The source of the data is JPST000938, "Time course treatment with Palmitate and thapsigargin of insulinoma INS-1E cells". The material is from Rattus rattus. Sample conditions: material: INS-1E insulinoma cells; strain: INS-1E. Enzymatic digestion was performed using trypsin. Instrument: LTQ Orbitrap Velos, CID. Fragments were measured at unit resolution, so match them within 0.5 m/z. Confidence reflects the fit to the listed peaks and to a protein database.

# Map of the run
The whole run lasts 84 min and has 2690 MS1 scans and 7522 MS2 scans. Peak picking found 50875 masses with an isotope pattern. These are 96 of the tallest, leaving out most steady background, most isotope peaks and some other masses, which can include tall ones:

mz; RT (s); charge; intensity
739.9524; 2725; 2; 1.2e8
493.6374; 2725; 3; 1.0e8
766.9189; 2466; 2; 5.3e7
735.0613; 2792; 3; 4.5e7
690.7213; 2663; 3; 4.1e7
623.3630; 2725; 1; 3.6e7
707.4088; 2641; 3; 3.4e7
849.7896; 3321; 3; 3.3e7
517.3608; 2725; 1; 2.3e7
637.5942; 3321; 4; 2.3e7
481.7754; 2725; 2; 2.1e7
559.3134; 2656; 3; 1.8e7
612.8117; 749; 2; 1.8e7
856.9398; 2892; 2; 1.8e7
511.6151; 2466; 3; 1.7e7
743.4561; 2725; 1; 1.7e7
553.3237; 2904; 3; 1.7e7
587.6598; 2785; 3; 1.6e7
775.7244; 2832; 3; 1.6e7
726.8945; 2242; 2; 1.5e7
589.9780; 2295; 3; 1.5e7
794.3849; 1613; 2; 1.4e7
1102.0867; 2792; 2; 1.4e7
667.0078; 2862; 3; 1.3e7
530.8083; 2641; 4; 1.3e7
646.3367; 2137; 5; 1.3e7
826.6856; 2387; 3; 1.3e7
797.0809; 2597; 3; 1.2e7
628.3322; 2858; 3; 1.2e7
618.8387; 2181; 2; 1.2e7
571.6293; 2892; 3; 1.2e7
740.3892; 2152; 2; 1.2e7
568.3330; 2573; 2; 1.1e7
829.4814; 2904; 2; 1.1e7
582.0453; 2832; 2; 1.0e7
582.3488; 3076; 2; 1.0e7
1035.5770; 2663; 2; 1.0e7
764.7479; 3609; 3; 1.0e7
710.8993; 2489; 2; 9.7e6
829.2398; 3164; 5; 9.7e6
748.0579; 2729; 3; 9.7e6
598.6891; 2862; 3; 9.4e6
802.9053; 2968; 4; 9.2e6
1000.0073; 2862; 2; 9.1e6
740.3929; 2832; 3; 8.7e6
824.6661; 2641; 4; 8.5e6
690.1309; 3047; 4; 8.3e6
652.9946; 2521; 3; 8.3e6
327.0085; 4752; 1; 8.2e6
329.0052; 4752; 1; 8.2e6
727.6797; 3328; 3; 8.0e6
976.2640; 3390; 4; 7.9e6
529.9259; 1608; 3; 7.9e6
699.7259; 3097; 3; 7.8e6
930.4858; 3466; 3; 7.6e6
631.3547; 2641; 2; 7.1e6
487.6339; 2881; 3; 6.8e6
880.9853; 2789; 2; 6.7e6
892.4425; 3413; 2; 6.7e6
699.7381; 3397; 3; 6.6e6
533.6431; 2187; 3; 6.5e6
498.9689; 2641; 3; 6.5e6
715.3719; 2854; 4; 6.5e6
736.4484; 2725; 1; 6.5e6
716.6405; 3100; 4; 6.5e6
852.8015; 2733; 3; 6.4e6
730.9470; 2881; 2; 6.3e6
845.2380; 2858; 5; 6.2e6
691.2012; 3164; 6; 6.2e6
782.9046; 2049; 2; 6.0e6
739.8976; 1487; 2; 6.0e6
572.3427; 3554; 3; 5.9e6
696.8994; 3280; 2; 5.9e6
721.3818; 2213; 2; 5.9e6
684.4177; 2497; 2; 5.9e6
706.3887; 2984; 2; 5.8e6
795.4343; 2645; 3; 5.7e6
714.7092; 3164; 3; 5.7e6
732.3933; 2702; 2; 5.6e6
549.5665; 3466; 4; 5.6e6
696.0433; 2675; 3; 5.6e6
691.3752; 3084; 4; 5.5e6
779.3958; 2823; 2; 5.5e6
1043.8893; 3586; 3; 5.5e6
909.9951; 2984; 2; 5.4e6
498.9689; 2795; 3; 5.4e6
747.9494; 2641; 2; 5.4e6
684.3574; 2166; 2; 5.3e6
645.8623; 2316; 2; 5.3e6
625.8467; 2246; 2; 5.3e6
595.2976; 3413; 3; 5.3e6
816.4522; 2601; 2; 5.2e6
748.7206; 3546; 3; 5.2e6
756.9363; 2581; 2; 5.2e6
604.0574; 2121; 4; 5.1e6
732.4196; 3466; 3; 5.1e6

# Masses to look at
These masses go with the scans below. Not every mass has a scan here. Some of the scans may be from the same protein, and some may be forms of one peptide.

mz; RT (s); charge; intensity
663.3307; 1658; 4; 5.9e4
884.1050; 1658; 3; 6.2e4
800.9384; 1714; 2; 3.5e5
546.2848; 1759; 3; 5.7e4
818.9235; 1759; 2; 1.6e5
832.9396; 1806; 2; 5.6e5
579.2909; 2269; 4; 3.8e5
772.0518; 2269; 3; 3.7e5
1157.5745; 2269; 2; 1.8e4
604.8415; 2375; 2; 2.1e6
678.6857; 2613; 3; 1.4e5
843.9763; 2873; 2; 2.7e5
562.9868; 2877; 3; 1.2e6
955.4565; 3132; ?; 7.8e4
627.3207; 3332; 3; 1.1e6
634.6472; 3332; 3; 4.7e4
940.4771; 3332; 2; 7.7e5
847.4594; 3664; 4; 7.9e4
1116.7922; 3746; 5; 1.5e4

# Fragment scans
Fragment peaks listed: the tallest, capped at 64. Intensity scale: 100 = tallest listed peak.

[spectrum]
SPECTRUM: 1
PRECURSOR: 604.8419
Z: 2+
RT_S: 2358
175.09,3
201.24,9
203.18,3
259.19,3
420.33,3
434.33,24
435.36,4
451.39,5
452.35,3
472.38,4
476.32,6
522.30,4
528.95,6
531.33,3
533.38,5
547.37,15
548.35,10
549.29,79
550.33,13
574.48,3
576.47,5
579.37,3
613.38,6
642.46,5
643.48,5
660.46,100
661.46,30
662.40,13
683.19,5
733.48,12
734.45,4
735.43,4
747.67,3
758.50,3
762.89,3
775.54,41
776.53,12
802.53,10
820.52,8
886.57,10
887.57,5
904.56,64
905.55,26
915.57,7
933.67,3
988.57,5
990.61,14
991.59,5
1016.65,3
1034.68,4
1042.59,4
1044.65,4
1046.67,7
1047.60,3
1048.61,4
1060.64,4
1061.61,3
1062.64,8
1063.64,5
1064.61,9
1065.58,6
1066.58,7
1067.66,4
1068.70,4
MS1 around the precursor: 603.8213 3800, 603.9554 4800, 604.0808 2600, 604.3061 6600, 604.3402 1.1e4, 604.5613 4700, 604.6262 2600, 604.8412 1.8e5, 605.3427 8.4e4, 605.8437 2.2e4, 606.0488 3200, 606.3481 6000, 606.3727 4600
Assigned peaks:
175.09  y1
476.32  y4
547.37  y5
660.46  y6
775.54  y7
434.33  b1
549.29  b2
662.40  b3
733.48  b4
820.52  b5
933.67  b6
1034.68  b7
259.19  y2-17
642.46  y6-18
643.48  y6-17
758.50  y7-17
531.33  b2-18
802.53  b5-18
915.57  b6-18
1016.65  b7-18
435.36  b1 isotope
550.33  b2 isotope
661.46  y6 isotope
734.45  b4 isotope
776.53  y7 isotope
Candidate: (itraq8)-EDIASLTR
Confidence in the match: very strong
Competing matches: none

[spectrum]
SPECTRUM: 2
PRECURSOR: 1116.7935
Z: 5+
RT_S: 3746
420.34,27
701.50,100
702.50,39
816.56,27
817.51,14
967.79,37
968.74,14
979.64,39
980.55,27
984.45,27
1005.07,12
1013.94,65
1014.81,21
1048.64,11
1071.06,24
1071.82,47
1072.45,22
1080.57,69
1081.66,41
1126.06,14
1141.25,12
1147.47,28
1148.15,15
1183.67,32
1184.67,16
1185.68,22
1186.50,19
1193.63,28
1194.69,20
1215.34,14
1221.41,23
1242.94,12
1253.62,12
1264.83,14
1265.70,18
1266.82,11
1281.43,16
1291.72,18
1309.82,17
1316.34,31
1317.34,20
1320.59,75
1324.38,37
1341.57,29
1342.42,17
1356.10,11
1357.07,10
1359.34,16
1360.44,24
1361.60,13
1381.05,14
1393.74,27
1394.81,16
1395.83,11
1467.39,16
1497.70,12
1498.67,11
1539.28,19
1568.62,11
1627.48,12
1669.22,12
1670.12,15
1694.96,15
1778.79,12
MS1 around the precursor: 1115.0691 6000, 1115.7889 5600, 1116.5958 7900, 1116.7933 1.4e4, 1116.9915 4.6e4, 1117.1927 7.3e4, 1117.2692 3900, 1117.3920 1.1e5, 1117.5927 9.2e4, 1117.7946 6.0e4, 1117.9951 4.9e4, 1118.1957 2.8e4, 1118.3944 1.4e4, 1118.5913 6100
Assigned peaks: no ion series assigned
Candidate: none found

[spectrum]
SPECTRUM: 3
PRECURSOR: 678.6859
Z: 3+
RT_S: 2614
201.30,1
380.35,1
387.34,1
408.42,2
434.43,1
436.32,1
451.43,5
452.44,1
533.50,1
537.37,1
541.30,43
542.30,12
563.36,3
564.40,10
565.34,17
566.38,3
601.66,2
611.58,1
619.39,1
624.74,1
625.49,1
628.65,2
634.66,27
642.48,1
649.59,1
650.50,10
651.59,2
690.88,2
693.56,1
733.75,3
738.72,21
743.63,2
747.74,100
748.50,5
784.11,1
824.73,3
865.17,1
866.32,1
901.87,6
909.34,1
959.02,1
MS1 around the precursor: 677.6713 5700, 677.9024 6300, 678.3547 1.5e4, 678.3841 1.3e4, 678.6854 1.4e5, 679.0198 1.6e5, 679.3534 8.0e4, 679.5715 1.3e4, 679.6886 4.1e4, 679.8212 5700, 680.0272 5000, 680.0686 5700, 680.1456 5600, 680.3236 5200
Assigned peaks:
541.30  y6
747.74  b12^2+
824.73  b14^2+
901.87  b16^2+
738.72  b12-18^2+
542.30  y6 isotope
Candidate: (itraq8)-LSPEPEAAHGSIPGPGVD
Confidence in the match: weak
Competing matches: none

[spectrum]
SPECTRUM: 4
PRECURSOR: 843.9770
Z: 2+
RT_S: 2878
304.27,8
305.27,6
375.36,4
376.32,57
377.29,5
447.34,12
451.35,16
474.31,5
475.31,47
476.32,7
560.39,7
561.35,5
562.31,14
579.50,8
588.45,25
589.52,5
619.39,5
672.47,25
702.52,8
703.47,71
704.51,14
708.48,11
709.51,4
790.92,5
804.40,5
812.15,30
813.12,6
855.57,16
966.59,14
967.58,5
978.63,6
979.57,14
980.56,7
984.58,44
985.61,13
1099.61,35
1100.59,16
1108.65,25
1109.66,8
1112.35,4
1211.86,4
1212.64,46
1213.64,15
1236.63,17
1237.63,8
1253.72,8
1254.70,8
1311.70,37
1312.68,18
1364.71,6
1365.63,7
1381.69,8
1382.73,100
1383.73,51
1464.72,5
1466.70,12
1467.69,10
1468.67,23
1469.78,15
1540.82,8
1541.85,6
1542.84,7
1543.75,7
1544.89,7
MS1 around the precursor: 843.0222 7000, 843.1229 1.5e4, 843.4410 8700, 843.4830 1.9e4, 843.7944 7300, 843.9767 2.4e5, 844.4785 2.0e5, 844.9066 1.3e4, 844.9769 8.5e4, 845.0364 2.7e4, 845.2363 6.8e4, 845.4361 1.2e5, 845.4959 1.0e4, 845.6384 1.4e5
Assigned peaks:
451.35  y1
579.50  y2
708.48  y3
855.57  y4
984.58  y5
1099.61  y6
1212.64  y7
1311.70  y8
376.32  b1
475.31  b2
588.45  b3
703.47  b4
979.57  b6
1108.65  b7
1236.63  b8
562.31  y2-17
966.59  y5-18
447.34  a2
560.39  a3
377.29  b1 isotope
476.32  b2 isotope
589.52  b3 isotope
704.51  b4 isotope
709.51  y3 isotope
980.56  b6 isotope
985.61  y5 isotope
1100.59  y6 isotope
1109.66  b7 isotope
1213.64  y7 isotope
1237.63  b8 isotope
1312.68  y8 isotope
Candidate: (itraq8)-AVIDEFEQK(itraq8)
Confidence in the match: very strong
Competing matches: none

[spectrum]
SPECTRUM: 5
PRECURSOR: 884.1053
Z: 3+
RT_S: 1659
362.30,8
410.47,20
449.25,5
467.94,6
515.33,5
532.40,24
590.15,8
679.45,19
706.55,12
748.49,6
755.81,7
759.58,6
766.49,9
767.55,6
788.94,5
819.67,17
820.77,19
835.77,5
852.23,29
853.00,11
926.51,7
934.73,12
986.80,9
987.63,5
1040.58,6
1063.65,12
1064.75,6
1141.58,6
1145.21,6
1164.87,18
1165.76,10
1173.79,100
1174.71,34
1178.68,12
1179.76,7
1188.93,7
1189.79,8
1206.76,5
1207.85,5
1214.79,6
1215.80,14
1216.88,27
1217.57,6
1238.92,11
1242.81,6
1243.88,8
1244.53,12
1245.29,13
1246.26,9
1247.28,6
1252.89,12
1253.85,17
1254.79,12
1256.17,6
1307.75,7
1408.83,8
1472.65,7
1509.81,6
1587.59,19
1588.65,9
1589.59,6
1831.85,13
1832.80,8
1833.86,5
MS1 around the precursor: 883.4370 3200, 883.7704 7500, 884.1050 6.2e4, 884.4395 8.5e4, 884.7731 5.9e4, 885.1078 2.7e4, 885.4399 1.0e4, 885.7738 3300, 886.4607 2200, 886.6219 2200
Assigned peaks:
706.55  y3
819.67  y4
410.47  y4^2+
934.73  y5
467.94  y5^2+
1063.65  y6
1178.68  y7
590.15  y7^2+
1307.75  y8
1408.83  y9
1509.81  y10
986.80  y14^2+
1145.21  y17^2+
362.30  b1
449.25  b2
679.45  b4
766.49  b5
926.51  b6
1040.58  b7
1141.58  b8
1242.81  b9
1472.65  b11
1587.59  b12
1831.85  b14
1238.92  b17^2+
748.49  b5-18
532.40  b3-18 or y6^2+
1064.75  y6 isotope
1179.76  y7 isotope
1588.65  b12 isotope
1832.80  b14 isotope
Candidate: (itraq8)-GSTESC(cam)NTTTEDEDLK(itraq8)VR
Confidence in the match: very strong
Competing matches: none

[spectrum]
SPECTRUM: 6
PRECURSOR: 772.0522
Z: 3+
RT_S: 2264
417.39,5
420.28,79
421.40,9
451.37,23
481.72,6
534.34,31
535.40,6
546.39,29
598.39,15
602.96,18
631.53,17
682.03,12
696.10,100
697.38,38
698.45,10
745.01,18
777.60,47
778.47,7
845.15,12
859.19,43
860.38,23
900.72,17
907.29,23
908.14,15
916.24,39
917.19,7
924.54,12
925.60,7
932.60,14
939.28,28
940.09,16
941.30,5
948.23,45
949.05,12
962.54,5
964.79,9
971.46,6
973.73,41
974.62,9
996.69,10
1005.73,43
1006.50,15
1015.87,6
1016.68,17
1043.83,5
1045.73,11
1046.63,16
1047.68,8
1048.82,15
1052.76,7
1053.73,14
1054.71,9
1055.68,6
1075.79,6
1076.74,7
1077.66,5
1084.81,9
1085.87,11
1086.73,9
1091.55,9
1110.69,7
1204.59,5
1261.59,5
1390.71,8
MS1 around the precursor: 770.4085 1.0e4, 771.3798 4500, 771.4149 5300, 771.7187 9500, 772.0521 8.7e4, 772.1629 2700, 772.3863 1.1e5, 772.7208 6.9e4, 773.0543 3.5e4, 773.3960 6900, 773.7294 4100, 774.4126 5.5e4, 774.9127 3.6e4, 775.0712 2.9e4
Assigned peaks:
451.37  y1
598.39  y2
924.54  y4
1053.73  y5
1110.69  y6
948.23  y12^2+
420.28  b1
417.39  b4^2+
962.54  b5
481.72  b5^2+
1091.55  b6
546.39  b6^2+
1204.59  b7
602.96  b7^2+
1261.59  b8
631.53  b8^2+
1390.71  b9
696.10  b9^2+
777.60  b10^2+
859.19  b11^2+
932.60  b12^2+
421.40  b1 isotope
925.60  y4 isotope
1054.71  y5 isotope
Candidate: (itraq8)-DQREEELGEYYM(ox)K(itraq8)
Confidence in the match: very strong
Competing matches: none

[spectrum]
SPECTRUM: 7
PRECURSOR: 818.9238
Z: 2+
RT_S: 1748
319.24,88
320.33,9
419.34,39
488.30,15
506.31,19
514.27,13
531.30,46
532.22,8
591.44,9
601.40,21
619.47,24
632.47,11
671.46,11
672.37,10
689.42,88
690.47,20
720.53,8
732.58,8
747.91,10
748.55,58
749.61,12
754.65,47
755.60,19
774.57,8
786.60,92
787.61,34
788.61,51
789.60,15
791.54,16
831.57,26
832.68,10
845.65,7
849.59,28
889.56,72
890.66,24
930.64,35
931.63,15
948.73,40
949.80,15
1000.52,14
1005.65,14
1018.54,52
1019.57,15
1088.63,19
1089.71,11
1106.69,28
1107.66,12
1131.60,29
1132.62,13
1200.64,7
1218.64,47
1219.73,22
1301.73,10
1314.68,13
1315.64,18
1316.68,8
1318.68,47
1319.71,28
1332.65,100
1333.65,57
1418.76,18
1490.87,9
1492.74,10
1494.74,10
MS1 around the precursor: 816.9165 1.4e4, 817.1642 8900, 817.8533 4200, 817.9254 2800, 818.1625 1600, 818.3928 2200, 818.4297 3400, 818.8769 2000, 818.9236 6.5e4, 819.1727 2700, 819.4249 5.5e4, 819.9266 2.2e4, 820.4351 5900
Assigned peaks:
319.24  y3
531.30  y5
632.47  y6
689.42  y7
788.61  y8
889.56  y9
1018.54  y10
1131.60  y11
1218.64  y12
419.34  b1
506.31  b2
619.47  b3
748.55  b4
849.59  b5
948.73  b6
1005.65  b7
1106.69  b8
1318.68  b10
514.27  y5-17
1000.52  y10-18
1200.64  y12-18
488.30  b2-18
601.40  b3-18
831.57  b5-18
930.64  b6-18
1088.63  b8-18
1301.73  b10-17
591.44  a3
720.53  a4
532.22  y5 isotope
690.47  y7 isotope
749.61  b4 isotope
789.60  y8 isotope
832.68  b5-18 isotope
890.66  y9 isotope
949.80  b6 isotope
1019.57  y10 isotope
1089.71  b8-18 isotope
1107.66  b8 isotope
1132.62  y11 isotope
1219.73  y12 isotope
1319.71  b10 isotope
Candidate: (itraq8)-NSLETVGTPDSGR
Confidence in the match: very strong
Competing matches: none

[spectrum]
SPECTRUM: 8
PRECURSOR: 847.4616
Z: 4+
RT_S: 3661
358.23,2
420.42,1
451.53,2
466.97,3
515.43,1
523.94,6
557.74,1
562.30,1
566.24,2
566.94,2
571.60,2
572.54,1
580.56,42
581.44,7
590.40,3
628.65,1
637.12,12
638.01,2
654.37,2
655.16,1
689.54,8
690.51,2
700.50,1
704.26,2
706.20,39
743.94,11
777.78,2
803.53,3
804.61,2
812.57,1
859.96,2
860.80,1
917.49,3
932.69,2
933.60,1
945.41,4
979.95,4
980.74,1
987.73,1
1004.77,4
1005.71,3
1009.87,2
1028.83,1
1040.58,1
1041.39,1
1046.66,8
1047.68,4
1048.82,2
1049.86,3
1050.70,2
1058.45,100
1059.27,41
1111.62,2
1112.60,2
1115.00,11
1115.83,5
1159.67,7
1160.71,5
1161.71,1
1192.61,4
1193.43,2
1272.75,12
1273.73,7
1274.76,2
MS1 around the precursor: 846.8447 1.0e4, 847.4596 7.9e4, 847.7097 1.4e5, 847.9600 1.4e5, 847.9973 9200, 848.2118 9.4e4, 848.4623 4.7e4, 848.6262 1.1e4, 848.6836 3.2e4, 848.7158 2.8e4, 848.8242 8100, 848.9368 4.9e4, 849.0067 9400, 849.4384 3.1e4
Assigned peaks:
1004.77  y7
654.37  y9^2+
1058.45  y16^2+
706.20  y16^3+
1115.00  y17^2+
590.40  b3
803.53  b5
932.69  b6
1046.66  b7
1159.67  b8
580.56  b8^2+
1272.75  b9
637.12  b9^2+
917.49  b14^2+
804.61  b5 isotope
933.60  b6 isotope
1005.71  y7 isotope
1047.68  b7 isotope
1273.73  b9 isotope
Candidate: (itraq8)-N(deam)GIVNENIIPEGYDFVFRPISANAK(itraq8)
Confidence in the match: strong
Competing matches: none

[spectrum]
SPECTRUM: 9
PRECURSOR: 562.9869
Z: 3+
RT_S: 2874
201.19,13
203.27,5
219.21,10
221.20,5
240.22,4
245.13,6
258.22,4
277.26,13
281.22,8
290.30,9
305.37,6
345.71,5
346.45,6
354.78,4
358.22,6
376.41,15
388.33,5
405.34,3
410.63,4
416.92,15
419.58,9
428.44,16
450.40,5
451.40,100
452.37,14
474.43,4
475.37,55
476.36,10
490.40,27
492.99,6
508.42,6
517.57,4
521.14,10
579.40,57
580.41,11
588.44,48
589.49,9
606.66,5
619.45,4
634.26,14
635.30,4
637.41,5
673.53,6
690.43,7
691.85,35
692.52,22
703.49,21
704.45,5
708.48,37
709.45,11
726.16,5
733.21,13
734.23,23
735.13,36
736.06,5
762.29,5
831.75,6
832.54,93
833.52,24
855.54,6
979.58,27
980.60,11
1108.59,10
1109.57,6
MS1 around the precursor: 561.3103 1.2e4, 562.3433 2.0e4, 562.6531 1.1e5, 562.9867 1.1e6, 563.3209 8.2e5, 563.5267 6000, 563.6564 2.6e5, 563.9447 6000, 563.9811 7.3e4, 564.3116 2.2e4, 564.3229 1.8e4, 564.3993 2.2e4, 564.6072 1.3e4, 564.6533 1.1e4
Same neutral mass as scan 4, in a different charge state and at about the same time. The peaks in common include scan 4's b3, b4, b6, b7, y1, y2, y3 and y4.
Assigned peaks:
451.40  y1
579.40  y2
290.30  y2^2+
708.48  y3
354.78  y3^2+
855.54  y4
428.44  y4^2+
492.99  y5^2+
376.41  b1
475.37  b2
588.44  b3
703.49  b4
832.54  b5
416.92  b5^2+
979.58  b6
490.40  b6^2+
1108.59  b7
690.43  y3-18
452.37  y1 isotope
476.36  b2 isotope
580.41  y2 isotope
589.49  b3 isotope
704.45  b4 isotope
709.45  y3 isotope
833.52  b5 isotope
980.60  b6 isotope
1109.57  b7 isotope
Candidate: (itraq8)-AVIDEFEQK(itraq8)
Confidence in the match: very strong
Competing matches: none

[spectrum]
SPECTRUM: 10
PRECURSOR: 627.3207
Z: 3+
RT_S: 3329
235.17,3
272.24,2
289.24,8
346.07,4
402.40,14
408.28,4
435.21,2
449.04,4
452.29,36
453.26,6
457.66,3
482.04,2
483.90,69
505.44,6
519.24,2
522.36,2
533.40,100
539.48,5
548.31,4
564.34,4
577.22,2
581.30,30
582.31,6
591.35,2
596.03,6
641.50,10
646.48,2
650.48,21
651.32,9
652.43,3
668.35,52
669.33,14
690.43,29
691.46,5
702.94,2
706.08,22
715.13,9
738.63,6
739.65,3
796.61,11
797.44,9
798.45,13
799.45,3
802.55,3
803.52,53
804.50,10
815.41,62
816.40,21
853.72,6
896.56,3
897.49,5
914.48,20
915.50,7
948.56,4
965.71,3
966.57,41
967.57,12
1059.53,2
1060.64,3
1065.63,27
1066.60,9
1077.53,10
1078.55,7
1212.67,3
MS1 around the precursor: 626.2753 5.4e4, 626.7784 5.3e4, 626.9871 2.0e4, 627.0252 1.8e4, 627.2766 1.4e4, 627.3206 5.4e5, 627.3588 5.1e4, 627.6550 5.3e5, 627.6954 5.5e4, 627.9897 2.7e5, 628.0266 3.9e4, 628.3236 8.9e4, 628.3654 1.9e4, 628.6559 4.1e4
Assigned peaks:
289.24  y2
452.29  y3
581.30  y4
668.35  y5
815.41  y6
408.28  y6^2+
914.48  y7
1077.53  y8
539.48  y8^2+
596.03  y9^2+
548.31  b3
690.43  b5
803.52  b6
402.40  b6^2+
966.57  b7
483.90  b7^2+
1065.63  b8
533.40  b8^2+
1212.67  b9
650.48  b10^2+
715.13  b11^2+
796.61  b12^2+
272.24  y2-17
435.21  y3-17
564.34  y4-17
798.45  y6-17
897.49  y7-17
1059.53  y8-18
948.56  b7-18
641.50  b10-18^2+
706.08  b11-18^2+
591.35  a4
453.26  y3 isotope
582.31  y4 isotope
669.33  y5 isotope
691.46  b5 isotope
799.45  y6-17 isotope
804.50  b6 isotope
816.40  y6 isotope
915.50  y7 isotope
967.57  b7 isotope
1066.60  b8 isotope
1078.55  y8 isotope
Candidate: (itraq8)-DAGAALYVFSEYNR
Confidence in the match: very strong
Competing matches: none

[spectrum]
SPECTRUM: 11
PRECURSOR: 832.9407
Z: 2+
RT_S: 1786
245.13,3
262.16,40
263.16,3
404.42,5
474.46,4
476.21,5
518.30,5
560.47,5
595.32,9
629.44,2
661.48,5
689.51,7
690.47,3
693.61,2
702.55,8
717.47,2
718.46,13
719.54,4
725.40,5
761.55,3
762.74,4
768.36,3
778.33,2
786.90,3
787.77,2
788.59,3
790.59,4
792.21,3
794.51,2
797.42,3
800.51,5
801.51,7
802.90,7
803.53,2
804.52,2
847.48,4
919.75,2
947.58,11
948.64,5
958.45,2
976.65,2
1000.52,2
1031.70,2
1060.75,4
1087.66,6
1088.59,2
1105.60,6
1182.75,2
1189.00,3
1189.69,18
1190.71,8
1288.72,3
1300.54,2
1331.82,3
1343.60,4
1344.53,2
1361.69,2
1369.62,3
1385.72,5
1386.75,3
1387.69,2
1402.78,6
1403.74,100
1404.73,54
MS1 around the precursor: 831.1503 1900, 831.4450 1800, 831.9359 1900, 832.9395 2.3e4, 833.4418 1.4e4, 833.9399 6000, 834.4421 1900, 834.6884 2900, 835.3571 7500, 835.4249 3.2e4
Assigned peaks:
262.16  y2
476.21  y4
718.46  y6
847.48  y7
976.65  y8
1105.60  y9
404.42  b1
560.47  b2
689.51  b3
947.58  b5
1060.75  b6
1189.69  b7
595.32  b7^2+
1288.72  b8
1403.74  b9
245.13  y2-17
958.45  y8-18
1087.66  y9-18
800.51  b4-18
801.51  b4-17
1385.72  b9-18
661.48  a3
790.59  a4
690.47  b3 isotope
719.54  y6 isotope
948.64  b5 isotope
1190.71  b7 isotope
1404.73  b9 isotope
Candidate: (itraq8)-VREEEIEVDSR
Confidence in the match: very strong
Competing matches: none

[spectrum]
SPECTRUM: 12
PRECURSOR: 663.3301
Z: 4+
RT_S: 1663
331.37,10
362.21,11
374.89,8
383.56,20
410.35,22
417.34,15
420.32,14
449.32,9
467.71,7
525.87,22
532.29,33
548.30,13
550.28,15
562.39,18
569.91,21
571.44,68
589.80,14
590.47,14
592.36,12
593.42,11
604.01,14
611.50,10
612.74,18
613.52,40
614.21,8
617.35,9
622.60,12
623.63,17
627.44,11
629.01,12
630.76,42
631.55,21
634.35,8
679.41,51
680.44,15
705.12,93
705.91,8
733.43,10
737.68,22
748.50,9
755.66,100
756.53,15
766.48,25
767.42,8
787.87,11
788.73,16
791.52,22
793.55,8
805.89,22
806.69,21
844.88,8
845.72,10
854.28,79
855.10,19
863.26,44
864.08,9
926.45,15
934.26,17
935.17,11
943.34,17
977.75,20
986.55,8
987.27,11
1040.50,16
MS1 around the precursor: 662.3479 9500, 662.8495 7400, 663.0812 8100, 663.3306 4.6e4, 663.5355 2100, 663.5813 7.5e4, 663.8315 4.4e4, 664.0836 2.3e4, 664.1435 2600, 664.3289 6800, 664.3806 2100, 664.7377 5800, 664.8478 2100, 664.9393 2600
The same neutral mass as scan 5, in a different charge state and at about the same time. The peaks in common include that scan's b1, b2, b4, b5, b6, b7, y5^2+ and y14^2+.
Assigned peaks:
467.71  y5^2+
705.12  y9^2+
755.66  y10^2+
805.89  y11^2+
863.26  y12^2+
943.34  y13^2+
986.55  y14^2+
362.21  b1
449.32  b2
550.28  b3
679.41  b4
766.48  b5
926.45  b6
1040.50  b7
571.44  b8^2+
748.50  b5-18
532.29  b3-18 or y6^2+
680.44  b4 isotope
767.42  b5 isotope
Candidate: (itraq8)-GSTESC(cam)NTTTEDEDLK(itraq8)VR
Confidence in the match: very strong
Competing matches: none

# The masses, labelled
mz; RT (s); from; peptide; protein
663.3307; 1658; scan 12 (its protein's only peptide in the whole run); (itraq8)-GSTESC(cam)NTTTEDEDLK(itraq8)VR; Camk2g (rests on one peptide)
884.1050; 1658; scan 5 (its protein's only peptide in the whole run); (itraq8)-GSTESC(cam)NTTTEDEDLK(itraq8)VR; Camk2g (rests on one peptide)
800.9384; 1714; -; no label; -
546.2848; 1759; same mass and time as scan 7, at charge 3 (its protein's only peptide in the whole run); (itraq8)-NSLETVGTPDSGR; Syt7 (rests on one peptide)
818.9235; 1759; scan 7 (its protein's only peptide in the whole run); (itraq8)-NSLETVGTPDSGR; Syt7 (rests on one peptide)
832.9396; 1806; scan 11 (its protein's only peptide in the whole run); (itraq8)-VREEEIEVDSR; Nolc1 (rests on one peptide)
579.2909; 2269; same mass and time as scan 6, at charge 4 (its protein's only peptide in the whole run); (itraq8)-DQREEELGEYYM(ox)K(itraq8); Supt5h (rests on one peptide)
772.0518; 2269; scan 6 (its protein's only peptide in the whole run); (itraq8)-DQREEELGEYYM(ox)K(itraq8); Supt5h (rests on one peptide)
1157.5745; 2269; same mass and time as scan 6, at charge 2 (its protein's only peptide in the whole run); (itraq8)-DQREEELGEYYM(ox)K(itraq8); Supt5h (rests on one peptide)
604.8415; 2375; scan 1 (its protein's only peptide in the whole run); (itraq8)-EDIASLTR; Mrfap1 (rests on one peptide)
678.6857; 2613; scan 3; (itraq8)-LSPEPEAAHGSIPGPGVD (only a guess); Trmt1, if the peptide is right
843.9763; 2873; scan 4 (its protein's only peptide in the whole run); (itraq8)-AVIDEFEQK(itraq8); Ncapd2 (rests on one peptide)
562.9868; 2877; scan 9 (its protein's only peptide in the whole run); (itraq8)-AVIDEFEQK(itraq8); Ncapd2 (rests on one peptide)
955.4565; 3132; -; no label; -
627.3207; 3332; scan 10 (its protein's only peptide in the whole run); (itraq8)-DAGAALYVFSEYNR; Elac2 (rests on one peptide)
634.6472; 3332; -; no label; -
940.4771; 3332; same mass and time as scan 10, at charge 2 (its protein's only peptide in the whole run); (itraq8)-DAGAALYVFSEYNR; Elac2 (rests on one peptide)
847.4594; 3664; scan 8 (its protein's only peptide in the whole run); (itraq8)-N(deam)GIVNENIIPEGYDFVFRPISANAK(itraq8); Vps13a (rests on one peptide)
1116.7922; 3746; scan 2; no label; -